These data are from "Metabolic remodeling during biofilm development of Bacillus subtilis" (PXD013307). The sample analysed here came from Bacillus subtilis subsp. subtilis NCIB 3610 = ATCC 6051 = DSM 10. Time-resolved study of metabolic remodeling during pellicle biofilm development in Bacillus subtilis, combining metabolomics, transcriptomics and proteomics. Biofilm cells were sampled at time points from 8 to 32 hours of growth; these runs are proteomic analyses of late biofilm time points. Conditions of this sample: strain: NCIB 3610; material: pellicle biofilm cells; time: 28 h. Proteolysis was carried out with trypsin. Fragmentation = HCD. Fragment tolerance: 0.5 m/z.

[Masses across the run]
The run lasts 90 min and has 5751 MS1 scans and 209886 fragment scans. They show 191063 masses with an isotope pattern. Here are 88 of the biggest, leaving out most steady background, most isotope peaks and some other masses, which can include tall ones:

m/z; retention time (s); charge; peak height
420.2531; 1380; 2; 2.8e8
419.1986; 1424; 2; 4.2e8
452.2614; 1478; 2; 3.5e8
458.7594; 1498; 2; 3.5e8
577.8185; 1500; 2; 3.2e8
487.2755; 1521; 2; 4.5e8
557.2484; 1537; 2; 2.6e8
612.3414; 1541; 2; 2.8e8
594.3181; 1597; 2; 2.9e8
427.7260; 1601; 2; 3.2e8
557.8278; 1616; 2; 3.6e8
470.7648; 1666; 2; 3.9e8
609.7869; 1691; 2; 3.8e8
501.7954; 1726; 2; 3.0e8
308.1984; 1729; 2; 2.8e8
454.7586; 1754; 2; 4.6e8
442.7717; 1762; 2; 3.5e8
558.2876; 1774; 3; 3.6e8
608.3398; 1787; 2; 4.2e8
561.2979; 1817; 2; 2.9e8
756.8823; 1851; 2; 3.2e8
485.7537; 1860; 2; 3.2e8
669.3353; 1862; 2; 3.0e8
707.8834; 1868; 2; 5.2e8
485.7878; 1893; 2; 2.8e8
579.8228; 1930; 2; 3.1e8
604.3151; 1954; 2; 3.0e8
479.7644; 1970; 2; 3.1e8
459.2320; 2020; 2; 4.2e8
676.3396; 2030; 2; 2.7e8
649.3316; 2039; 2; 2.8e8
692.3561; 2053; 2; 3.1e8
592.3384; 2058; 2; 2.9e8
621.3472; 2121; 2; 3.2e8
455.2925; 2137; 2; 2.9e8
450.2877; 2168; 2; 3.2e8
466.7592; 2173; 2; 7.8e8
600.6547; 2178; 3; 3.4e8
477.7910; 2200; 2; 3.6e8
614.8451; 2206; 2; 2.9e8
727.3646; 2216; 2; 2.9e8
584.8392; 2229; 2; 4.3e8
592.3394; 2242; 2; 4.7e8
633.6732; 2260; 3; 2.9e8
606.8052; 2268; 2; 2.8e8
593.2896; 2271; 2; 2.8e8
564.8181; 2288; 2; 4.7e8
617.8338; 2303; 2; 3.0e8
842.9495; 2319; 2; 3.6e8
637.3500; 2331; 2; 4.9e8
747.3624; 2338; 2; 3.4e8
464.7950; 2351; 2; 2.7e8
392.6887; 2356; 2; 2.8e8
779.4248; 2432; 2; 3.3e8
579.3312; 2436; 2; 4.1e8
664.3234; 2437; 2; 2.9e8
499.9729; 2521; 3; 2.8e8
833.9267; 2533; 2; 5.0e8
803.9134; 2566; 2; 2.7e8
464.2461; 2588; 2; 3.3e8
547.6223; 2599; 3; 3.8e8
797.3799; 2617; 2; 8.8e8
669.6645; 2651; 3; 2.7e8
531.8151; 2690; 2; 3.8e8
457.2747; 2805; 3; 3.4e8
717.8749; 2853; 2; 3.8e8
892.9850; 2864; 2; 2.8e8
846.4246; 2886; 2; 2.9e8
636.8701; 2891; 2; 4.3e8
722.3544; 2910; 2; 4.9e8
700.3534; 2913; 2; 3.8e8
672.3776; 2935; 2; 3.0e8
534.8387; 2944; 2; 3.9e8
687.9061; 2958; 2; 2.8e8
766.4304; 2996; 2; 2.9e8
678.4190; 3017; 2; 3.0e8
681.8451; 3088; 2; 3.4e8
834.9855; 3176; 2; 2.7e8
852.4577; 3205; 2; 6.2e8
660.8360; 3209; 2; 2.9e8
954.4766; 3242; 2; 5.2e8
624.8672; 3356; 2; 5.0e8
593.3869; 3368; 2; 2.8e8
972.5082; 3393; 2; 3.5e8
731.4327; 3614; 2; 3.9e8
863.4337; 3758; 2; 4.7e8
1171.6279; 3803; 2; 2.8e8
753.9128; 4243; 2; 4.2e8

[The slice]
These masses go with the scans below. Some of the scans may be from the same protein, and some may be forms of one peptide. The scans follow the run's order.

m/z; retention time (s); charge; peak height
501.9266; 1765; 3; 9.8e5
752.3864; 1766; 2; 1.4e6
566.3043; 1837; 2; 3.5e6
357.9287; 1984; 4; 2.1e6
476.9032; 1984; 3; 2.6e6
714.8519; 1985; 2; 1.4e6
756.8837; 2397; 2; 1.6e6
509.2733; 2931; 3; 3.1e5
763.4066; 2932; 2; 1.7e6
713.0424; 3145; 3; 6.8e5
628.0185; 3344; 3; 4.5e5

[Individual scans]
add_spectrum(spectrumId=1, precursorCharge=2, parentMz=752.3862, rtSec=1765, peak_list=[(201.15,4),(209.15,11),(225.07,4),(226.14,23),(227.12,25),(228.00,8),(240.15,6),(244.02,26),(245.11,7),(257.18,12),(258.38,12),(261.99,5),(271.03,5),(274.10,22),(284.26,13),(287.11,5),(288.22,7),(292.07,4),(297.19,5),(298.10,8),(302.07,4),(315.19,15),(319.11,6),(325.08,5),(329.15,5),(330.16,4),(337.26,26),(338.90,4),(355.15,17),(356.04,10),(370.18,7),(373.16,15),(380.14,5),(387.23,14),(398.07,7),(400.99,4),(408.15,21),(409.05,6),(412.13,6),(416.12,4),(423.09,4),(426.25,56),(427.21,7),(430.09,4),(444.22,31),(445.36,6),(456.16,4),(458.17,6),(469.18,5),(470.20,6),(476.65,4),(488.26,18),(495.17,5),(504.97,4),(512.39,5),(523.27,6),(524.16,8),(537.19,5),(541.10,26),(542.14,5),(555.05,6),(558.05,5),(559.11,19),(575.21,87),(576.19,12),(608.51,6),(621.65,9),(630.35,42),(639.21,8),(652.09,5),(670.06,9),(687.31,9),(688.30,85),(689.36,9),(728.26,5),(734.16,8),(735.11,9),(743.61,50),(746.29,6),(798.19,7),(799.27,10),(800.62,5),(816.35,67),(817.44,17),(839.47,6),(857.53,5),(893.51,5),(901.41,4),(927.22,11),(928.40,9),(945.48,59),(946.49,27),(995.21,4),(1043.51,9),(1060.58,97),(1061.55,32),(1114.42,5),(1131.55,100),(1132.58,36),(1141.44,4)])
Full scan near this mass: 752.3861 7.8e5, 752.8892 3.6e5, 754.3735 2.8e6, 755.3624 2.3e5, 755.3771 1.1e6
Fragment matches:
274.10  y_2+ +VR
387.23  y_3+ +I
488.26  y_4+ +T
575.21  y_5+ +S
816.35  y_7+ +QI
945.48  y_8+ +E
1060.58  y_9+ +D
1131.55  y_10+ +A
630.35  y_11++ +K
373.16  b_3+ +EDK
444.22  b_4+ +A
559.11  b_5+ +D
257.18  y_2-NH3+
370.18  y_3-NH3+
470.20  y_4-H2O+
1043.51  y_9-NH3+
1114.42  y_10-NH3+
227.12  b_2-H2O+
355.15  b_3-H2O+
426.25  b_4-H2O+
541.10  b_5-H2O+
670.06  b_6-H2O+
416.12  a_4+
688.30  y_6+ or b_6+
743.61  precursor-H2O++
445.36  b_4+ 13C
576.19  y_5+ 13C
817.44  y_7+ 13C
946.49  y_8+ 13C
1061.55  y_9+ 13C
1132.58  y_10+ 13C
Suggested sequence: EDKADEQISTIVR
Match confidence: very strong, 99%

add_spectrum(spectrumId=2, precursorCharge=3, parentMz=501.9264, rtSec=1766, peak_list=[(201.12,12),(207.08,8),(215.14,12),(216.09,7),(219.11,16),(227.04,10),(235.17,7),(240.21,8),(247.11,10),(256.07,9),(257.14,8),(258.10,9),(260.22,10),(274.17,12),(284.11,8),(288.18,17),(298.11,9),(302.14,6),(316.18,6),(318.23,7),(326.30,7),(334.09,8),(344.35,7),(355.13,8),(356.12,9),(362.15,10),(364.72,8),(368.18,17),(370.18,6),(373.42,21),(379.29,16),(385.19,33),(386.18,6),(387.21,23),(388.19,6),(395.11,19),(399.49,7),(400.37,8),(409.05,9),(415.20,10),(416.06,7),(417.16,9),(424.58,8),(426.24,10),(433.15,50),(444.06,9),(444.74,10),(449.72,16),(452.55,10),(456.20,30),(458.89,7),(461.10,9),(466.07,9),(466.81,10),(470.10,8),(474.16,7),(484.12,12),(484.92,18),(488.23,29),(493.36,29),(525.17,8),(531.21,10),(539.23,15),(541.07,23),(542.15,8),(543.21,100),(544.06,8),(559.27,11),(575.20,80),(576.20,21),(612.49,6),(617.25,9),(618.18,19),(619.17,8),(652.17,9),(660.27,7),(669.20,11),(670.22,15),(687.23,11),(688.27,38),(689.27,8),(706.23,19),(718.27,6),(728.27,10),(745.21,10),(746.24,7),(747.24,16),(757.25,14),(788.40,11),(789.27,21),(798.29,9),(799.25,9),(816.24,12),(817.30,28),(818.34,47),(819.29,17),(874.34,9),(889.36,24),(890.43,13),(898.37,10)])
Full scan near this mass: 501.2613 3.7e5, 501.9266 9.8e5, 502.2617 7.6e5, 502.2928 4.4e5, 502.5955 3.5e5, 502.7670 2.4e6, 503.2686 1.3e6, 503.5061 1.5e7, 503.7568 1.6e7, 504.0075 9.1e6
Same neutral mass as scan 1, in a different charge state and at about the same time. Shared peaks include that scan's b_4+, y_2+, y_3+, y_4+ and y_5+.
Fragment matches:
274.17  y_2+ +VR
387.21  y_3+ +I
488.23  y_4+ +T
575.20  y_5+ +S
444.06  b_4+
816.24  b_7+ +DEQ
370.18  y_3-NH3+
227.04  b_2-H2O+
355.13  b_3-H2O+
559.27  b_5+ or b_10++
688.27  y_6+ or b_6+
388.19  y_3+ 13C
576.20  y_5+ 13C
Suggested sequence: EDKADEQISTIVR
Match confidence: very strong, 99%

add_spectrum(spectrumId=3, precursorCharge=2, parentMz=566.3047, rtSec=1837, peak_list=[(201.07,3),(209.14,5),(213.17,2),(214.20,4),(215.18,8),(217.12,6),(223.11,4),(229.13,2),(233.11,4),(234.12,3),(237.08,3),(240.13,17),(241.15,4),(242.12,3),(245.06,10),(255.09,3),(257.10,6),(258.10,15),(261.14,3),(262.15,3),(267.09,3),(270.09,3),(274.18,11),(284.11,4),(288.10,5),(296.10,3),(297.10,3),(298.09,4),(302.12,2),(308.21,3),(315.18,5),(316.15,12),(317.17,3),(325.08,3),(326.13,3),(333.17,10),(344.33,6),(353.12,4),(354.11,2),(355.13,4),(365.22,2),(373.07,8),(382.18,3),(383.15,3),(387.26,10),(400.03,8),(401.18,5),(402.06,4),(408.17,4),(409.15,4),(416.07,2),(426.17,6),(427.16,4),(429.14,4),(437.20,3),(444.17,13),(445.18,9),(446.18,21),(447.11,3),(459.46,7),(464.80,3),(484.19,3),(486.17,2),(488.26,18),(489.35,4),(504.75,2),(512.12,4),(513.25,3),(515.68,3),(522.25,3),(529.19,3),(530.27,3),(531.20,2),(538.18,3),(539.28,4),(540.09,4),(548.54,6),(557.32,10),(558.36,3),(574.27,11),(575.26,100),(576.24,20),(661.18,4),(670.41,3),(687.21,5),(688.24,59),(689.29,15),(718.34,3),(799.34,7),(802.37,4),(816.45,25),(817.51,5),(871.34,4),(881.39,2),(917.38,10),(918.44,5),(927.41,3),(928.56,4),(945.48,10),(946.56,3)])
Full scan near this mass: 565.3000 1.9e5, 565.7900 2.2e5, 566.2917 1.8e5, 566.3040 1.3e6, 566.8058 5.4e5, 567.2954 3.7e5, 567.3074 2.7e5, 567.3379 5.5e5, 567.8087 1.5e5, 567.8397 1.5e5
Relative to scan 2, this peptide measures about 372.16 Da lighter. The peaks in common include that scan's y_2+, y_3+, y_4+ and y_5+. Moved by the same mass: scan 2's b_7+ to 444.17 (b_4+ here).
Fragment matches:
274.18  y_2+ +VR
387.26  y_3+ +I
488.26  y_4+ +T
575.26  y_5+ +S
688.24  y_6+ +I
816.45  y_7+ +Q
945.48  y_8+ +E
316.15  b_3+ +ADE
444.17  b_4+ +Q
257.10  y_2-NH3+
670.41  y_6-H2O+
298.09  b_3-H2O+
426.17  b_4-H2O+
539.28  b_5-H2O+
288.10  a_3+
489.35  y_4+ 13C
576.24  y_5+ 13C
689.29  y_6+ 13C
817.51  y_7+ 13C
946.56  y_8+ 13C
Suggested sequence: ADEQISTIVR
Match confidence: very strong, 99%

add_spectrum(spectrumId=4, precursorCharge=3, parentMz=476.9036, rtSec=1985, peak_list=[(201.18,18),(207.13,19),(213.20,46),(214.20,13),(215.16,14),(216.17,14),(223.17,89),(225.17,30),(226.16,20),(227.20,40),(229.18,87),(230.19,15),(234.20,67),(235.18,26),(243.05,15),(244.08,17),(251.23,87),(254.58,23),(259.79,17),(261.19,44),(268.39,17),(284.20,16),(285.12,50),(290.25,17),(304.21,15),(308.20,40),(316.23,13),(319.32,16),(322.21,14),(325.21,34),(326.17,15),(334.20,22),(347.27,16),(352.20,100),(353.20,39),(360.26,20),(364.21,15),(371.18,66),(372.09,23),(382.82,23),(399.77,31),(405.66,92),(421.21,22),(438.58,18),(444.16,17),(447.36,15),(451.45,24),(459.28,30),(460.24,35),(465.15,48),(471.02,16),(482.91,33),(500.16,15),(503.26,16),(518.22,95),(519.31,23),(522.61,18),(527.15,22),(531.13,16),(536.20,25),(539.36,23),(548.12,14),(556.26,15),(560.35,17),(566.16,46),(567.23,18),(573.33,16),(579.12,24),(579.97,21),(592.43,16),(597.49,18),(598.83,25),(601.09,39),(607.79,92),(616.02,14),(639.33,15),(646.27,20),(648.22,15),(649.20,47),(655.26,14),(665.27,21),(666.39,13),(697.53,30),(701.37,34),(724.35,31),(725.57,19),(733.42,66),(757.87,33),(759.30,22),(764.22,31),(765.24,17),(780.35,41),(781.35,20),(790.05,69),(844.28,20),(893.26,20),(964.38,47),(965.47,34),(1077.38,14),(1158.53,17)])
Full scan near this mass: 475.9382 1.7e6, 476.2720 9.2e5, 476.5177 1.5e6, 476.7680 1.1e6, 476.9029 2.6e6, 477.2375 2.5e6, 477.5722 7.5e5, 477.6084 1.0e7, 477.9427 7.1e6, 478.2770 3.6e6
Fragment matches:
234.20  y_2+ +SK
371.18  y_3+ +H
518.22  y_4+ +F
649.20  y_5+ +M
764.22  y_6+ +D
382.82  y_6++
893.26  y_7+ +E
964.38  y_8+ +A
482.91  y_8++
1077.38  y_9+ +I
539.36  y_9++
607.79  y_10++ +H
405.66  y_10+++
215.16  b_2+ +TI
352.20  b_3+ +H
465.15  b_4+ +I
536.20  b_5+ +A
665.27  b_6+ +E
780.35  b_7+ +D
334.20  b_3-H2O+
259.79  y_4++ or b_5-H2O++
447.36  y_7++ or b_8-H2O++
471.02  precursor-H2O+++
372.09  y_3+ 13C
519.31  y_4+ 13C
765.24  y_6+ 13C
781.35  b_7+ 13C
965.47  y_8+ 13C
Suggested sequence: TIHIAEDMFHSK
Match confidence: very strong, 99%

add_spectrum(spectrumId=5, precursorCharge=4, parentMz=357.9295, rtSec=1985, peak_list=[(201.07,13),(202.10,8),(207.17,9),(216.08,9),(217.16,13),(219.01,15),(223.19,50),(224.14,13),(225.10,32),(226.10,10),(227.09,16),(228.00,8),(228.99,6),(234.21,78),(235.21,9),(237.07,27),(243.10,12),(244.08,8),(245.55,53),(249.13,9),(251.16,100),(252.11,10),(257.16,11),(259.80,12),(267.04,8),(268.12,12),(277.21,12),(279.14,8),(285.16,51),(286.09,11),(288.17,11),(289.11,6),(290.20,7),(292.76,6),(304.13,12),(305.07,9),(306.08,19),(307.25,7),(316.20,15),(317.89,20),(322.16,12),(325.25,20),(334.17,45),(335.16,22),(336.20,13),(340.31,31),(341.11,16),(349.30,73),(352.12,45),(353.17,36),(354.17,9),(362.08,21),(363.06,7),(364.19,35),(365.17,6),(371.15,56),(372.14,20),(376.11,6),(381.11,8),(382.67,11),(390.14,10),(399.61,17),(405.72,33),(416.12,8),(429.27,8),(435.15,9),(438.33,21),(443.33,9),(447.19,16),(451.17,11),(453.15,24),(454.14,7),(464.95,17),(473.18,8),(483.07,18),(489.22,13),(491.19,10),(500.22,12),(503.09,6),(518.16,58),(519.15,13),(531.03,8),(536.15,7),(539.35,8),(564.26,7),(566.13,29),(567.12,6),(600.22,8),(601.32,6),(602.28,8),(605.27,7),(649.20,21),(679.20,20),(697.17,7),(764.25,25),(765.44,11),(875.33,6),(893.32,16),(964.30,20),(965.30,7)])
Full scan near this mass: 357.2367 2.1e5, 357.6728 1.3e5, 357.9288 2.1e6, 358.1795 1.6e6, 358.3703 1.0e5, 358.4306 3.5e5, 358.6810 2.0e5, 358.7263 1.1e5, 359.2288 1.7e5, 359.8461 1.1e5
Same neutral mass as scan 4, in a different charge state and at about the same time. Recurring here: that scan's y_4+, y_5+, y_6+, y_6++, y_7+, y_8+, y_9++ and y_10+++.
Fragment matches:
234.21  y_2+ +SK
371.15  y_3+ +H
518.16  y_4+ +F
649.20  y_5+ +M
325.25  y_5++
764.25  y_6+ +D
382.67  y_6++
893.32  y_7+ +E
964.30  y_8+ +A
539.35  y_9++ +I
405.72  y_10+++ +H
352.12  b_3+ +TIH
536.15  b_5+ +IA
216.08  y_2-H2O+
500.22  y_4-H2O+
875.33  y_7-H2O+
372.14  y_3+ 13C
519.15  y_4+ 13C
765.44  y_6+ 13C
965.30  y_8+ 13C
Suggested sequence: TIHIAEDMFHSK
Match confidence: very strong, 99%

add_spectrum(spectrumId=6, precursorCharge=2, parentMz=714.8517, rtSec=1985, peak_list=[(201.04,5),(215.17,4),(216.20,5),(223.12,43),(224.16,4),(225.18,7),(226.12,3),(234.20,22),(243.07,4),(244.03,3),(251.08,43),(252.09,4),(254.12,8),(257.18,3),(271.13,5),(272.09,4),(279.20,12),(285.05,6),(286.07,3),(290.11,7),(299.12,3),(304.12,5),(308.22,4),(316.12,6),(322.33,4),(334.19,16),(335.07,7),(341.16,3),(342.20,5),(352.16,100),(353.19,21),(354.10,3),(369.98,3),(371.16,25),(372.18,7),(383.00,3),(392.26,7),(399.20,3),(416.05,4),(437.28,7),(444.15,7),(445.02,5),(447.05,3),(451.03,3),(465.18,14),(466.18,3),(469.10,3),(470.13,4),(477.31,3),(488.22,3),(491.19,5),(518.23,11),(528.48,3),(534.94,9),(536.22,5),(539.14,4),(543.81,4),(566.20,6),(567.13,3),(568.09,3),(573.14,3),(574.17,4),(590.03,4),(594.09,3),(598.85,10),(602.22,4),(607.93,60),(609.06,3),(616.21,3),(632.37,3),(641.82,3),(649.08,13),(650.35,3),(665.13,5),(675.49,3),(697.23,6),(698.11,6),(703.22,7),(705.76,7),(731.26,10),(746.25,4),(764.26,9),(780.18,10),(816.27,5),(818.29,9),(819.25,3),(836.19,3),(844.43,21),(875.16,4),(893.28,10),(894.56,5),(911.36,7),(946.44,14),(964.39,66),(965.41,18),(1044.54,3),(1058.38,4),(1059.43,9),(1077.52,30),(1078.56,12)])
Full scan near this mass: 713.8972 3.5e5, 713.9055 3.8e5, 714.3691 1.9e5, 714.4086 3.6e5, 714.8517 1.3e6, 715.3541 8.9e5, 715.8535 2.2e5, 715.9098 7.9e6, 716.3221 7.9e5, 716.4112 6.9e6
Same neutral mass as scan 5, at another charge and at about the same time. The peaks in common include that scan's b_3+, b_5+, y_2+, y_3+, y_5+, y_6+, y_7+ and y_8+.
Fragment matches:
234.20  y_2+ +SK
371.16  y_3+ +H
649.08  y_5+ +MF
764.26  y_6+ +D
893.28  y_7+ +E
964.39  y_8+ +A
1077.52  y_9+ +I
607.93  y_10++ +H
215.17  b_2+ +TI
352.16  b_3+ +H
465.18  b_4+ +I
536.22  b_5+ +A
780.18  b_7+ +ED
911.36  b_8+ +M
1058.38  b_9+ +F
746.25  y_6-H2O+
946.44  y_8-H2O+
1059.43  y_9-H2O+
334.19  b_3-H2O+
437.28  a_4+
518.23  y_4+ or b_5-H2O+
353.19  b_3+ 13C
372.18  y_3+ 13C
466.18  b_4+ 13C
965.41  y_8+ 13C
1078.56  y_9+ 13C
Suggested sequence: TIHIAEDMFHSK
Match confidence: very strong, 99%

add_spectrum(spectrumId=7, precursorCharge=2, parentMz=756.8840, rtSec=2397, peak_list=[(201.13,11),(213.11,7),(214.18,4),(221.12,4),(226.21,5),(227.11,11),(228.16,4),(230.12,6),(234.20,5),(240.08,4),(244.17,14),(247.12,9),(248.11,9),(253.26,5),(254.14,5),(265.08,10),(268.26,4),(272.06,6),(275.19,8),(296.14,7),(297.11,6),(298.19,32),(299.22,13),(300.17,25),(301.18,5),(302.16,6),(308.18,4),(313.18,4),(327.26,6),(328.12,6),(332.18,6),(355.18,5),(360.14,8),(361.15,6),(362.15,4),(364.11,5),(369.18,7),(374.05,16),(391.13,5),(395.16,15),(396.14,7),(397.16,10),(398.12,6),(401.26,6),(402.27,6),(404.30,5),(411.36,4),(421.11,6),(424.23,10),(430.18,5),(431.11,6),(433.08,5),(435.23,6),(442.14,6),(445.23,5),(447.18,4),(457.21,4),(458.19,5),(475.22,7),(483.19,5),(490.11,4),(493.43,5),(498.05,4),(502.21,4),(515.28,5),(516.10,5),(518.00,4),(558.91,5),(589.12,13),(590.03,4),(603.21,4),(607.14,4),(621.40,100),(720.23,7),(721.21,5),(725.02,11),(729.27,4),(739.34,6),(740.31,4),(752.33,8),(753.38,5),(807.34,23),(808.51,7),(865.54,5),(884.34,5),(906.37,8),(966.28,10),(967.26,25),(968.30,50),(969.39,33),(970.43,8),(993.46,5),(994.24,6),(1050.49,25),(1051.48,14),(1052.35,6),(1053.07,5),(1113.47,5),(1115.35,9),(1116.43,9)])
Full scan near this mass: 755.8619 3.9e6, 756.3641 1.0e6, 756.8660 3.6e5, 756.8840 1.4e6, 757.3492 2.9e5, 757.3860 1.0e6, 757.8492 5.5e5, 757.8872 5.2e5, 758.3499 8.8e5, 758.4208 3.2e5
Fragment matches:
248.11  y_2+ +TK
395.16  y_3+ +F
621.40  y_5+ +PE
807.34  y_7+ +SV
906.37  y_8+ +V
993.46  y_9+ +S
1050.49  y_10+ +G
300.17  b_3+ +VAE
230.12  y_2-H2O+
502.21  b_5-H2O+
589.12  b_6-H2O+
272.06  a_3+
435.23  a_4+
590.03  b_6-H2O+ 13C
808.51  y_7+ 13C
1051.48  y_10+ 13C
Suggested sequence: VAEYGSVSVPEFTK
Match confidence: very strong, 99%

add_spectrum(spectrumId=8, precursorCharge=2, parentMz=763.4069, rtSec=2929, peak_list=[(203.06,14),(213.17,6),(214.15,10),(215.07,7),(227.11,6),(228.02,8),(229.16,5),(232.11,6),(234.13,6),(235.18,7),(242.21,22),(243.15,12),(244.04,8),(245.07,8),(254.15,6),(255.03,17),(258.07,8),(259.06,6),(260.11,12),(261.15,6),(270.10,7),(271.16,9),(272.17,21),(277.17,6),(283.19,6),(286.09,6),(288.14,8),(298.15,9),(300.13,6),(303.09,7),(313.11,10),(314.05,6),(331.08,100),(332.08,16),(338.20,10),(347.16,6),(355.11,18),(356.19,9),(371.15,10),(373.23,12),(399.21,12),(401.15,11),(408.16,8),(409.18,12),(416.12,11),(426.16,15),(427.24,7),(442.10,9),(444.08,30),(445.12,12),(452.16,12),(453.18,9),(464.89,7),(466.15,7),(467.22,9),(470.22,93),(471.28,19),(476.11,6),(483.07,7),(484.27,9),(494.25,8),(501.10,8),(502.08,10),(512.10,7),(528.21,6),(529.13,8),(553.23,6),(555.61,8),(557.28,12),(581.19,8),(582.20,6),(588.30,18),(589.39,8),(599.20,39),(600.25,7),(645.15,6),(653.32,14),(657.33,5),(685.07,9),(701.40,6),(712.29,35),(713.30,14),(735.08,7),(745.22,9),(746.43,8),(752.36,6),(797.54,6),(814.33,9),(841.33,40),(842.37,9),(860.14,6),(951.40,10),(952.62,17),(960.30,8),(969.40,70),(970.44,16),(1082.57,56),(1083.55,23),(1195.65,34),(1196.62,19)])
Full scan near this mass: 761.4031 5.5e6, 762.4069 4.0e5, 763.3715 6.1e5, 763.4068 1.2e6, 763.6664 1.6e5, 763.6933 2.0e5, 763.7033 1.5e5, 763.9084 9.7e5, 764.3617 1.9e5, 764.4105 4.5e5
Fragment matches:
272.17  y_2+ +PR
373.23  y_3+ +T
470.22  y_4+ +P
599.20  y_5+ +E
712.29  y_6+ +L
841.33  y_7+ +E
969.40  y_8+ +Q
1082.57  y_9+ +L
1195.65  y_10+ +L
203.06  b_2+ +AM
331.08  b_3+ +Q
444.08  b_4+ +L
557.28  b_5+ +L
814.33  b_7+ +QE
254.15  y_2-H2O+
355.11  y_3-H2O+
452.16  y_4-H2O+
951.40  y_8-H2O+
313.11  b_3-H2O+
426.16  b_4-H2O+
303.09  a_3+
416.12  a_4+
657.33  a_6+
445.12  b_4+ 13C
471.28  y_4+ 13C
600.25  y_5+ 13C
713.30  y_6+ 13C
842.37  y_7+ 13C
970.44  y_8+ 13C
1083.55  y_9+ 13C
1196.62  y_10+ 13C
Suggested sequence: AMQLLQELEPTPR
Match confidence: very strong, 99%

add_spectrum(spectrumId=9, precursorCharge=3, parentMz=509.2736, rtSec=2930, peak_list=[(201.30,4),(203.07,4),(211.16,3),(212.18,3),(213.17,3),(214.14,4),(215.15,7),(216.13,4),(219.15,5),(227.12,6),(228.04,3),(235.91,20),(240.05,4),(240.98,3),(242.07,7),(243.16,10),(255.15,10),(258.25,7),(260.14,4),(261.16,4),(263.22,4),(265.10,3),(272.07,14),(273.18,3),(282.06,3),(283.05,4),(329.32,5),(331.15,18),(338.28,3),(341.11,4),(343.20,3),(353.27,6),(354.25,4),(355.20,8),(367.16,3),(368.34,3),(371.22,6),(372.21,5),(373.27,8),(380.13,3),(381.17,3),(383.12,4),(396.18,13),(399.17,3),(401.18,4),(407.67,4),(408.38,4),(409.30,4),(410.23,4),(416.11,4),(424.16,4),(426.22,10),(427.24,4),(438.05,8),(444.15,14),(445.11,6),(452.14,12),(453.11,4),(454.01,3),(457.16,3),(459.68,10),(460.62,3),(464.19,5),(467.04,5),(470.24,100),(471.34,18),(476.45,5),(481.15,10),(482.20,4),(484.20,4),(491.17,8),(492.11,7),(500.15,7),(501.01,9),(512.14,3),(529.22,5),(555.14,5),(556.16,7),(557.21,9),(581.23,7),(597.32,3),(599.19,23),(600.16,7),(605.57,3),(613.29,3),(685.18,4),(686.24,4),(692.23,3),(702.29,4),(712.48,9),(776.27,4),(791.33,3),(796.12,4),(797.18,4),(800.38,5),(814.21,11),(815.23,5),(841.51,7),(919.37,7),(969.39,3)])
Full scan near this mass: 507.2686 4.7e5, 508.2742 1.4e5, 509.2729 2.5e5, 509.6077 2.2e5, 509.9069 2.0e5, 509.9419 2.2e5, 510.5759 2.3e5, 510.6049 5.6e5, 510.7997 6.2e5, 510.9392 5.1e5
The same neutral mass as scan 8, at another charge and at about the same time. Shared peaks include that scan's b_4+, b_5+, b_7+, y_2+, y_4+, y_5+, y_6+ and y_8+.
Fragment matches:
272.07  y_2+ +PR
470.24  y_4+ +PT
235.91  y_4++
599.19  y_5+ +E
712.48  y_6+ +L
969.39  y_8+ +QE
203.07  b_2+ +AM
331.15  b_3+ +Q
444.15  b_4+ +L
557.21  b_5+ +L
814.21  b_7+ +QE
255.15  y_2-NH3+
452.14  y_4-H2O+
426.22  b_4-H2O+
427.24  b_4-H2O+ 13C
445.11  b_4+ 13C
453.11  y_4-H2O+ 13C
471.34  y_4+ 13C
600.16  y_5+ 13C
815.23  b_7+ 13C
Suggested sequence: AMQLLQELEPTPR
Match confidence: very strong, 99%

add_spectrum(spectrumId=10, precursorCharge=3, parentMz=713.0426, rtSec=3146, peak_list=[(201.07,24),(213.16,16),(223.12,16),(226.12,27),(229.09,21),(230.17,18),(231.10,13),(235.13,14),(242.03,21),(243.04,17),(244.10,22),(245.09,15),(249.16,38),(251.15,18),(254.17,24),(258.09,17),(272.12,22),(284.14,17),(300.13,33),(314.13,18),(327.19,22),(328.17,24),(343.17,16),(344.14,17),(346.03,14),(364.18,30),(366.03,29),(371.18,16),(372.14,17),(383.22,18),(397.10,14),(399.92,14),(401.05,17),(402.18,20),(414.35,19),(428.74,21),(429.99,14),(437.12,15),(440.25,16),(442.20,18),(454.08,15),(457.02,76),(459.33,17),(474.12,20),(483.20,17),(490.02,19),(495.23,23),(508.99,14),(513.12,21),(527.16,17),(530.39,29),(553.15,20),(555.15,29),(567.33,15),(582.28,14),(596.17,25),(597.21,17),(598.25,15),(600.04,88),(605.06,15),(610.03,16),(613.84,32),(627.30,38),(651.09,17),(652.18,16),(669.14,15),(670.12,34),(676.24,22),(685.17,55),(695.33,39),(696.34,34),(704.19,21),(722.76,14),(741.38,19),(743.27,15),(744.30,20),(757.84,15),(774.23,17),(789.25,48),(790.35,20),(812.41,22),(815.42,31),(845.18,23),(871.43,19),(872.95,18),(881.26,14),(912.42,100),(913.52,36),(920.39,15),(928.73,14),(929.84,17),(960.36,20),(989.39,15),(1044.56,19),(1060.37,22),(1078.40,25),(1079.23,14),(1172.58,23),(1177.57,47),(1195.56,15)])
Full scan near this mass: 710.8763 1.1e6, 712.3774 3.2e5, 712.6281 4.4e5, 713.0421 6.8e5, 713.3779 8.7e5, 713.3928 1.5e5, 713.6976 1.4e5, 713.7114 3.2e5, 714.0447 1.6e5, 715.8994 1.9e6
Fragment matches:
244.10  y_2+ +PK
372.14  y_4+ +GA
744.30  y_8+
815.42  y_9+ +A
912.42  y_10+ +P
530.39  y_11++ +F
676.24  b_7+
789.25  b_8+ +L
920.39  b_9+ +M
1078.40  b_11+ +SA
989.39  b_10-H2O+
790.35  b_8+ 13C
913.52  y_10+ 13C
1079.23  b_11+ 13C
Suggested sequence: GVHPVDALMSAFPAGTLTGAPK
Match confidence: very strong, 99%

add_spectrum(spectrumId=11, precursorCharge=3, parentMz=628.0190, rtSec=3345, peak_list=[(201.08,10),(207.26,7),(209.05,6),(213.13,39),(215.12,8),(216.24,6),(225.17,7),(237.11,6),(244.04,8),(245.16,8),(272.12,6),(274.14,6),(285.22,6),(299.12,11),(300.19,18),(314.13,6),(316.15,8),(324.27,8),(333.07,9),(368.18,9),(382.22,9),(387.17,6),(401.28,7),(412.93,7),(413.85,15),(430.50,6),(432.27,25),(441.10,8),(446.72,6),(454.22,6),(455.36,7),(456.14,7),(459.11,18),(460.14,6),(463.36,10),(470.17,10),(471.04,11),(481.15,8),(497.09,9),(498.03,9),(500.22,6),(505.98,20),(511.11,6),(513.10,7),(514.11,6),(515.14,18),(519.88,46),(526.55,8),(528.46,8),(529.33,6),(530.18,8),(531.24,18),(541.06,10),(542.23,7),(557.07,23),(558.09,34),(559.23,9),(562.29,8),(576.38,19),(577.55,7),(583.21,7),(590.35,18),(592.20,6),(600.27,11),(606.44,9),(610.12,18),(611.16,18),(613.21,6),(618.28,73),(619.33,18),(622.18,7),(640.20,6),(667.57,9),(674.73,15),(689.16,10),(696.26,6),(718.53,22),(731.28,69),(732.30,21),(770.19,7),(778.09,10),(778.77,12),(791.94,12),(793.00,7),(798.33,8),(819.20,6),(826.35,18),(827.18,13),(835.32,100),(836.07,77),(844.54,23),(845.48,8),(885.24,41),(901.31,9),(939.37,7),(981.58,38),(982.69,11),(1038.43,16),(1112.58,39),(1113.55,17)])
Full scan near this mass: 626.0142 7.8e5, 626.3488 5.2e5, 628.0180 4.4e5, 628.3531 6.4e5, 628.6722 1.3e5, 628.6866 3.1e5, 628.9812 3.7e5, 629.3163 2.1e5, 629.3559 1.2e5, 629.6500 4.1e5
Fragment matches:
333.07  y_3+ +TGR
432.27  y_4+ +V
531.24  y_5+ +V
618.28  y_6+ +S
731.28  y_7+ +I
844.54  y_8+ +I
981.58  y_9+ +H
1112.58  y_10+ +M
557.07  y_10++
606.44  y_11++ +V
674.73  y_12++ +H
718.53  y_13++ +S
791.94  y_14++ +F
835.32  y_15++ +S
885.24  y_16++ +V
213.13  b_2+ +IV
300.19  b_3+ +S
1038.43  b_9+
519.88  b_9++
576.38  b_10++ +I
215.12  y_2-NH3+
316.15  y_3-NH3+
413.85  y_8-H2O++
667.57  b_12-H2O++
272.12  a_3+
619.33  y_6+ 13C
732.30  y_7+ 13C
982.69  y_9+ 13C
1113.55  y_10+ 13C
Suggested sequence: IVSFSHVMHIISVVTGR
Match confidence: very strong, 99%

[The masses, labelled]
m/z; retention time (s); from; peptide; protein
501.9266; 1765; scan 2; EDKADEQISTIVR; trpE
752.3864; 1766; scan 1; EDKADEQISTIVR; trpE
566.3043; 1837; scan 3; ADEQISTIVR; trpE
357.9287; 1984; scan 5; TIHIAEDMFHSK; trpE
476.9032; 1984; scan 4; TIHIAEDMFHSK; trpE
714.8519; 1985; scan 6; TIHIAEDMFHSK; trpE
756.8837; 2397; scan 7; VAEYGSVSVPEFTK; trpE
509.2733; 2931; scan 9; AMQLLQELEPTPR; trpE
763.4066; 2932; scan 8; AMQLLQELEPTPR; trpE
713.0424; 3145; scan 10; GVHPVDALMSAFPAGTLTGAPK; trpE
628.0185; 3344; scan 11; IVSFSHVMHIISVVTGR; trpE

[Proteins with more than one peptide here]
- Scans 1, 2, 3, 4, 5, 6, 7, 8, 9, 10 and 11: 7 peptides of Anthranilate synthase component 1 (trpE, P03963). These scans cover residues 358-388, 392-413, 416-428 and 491-515 of its 515 residues.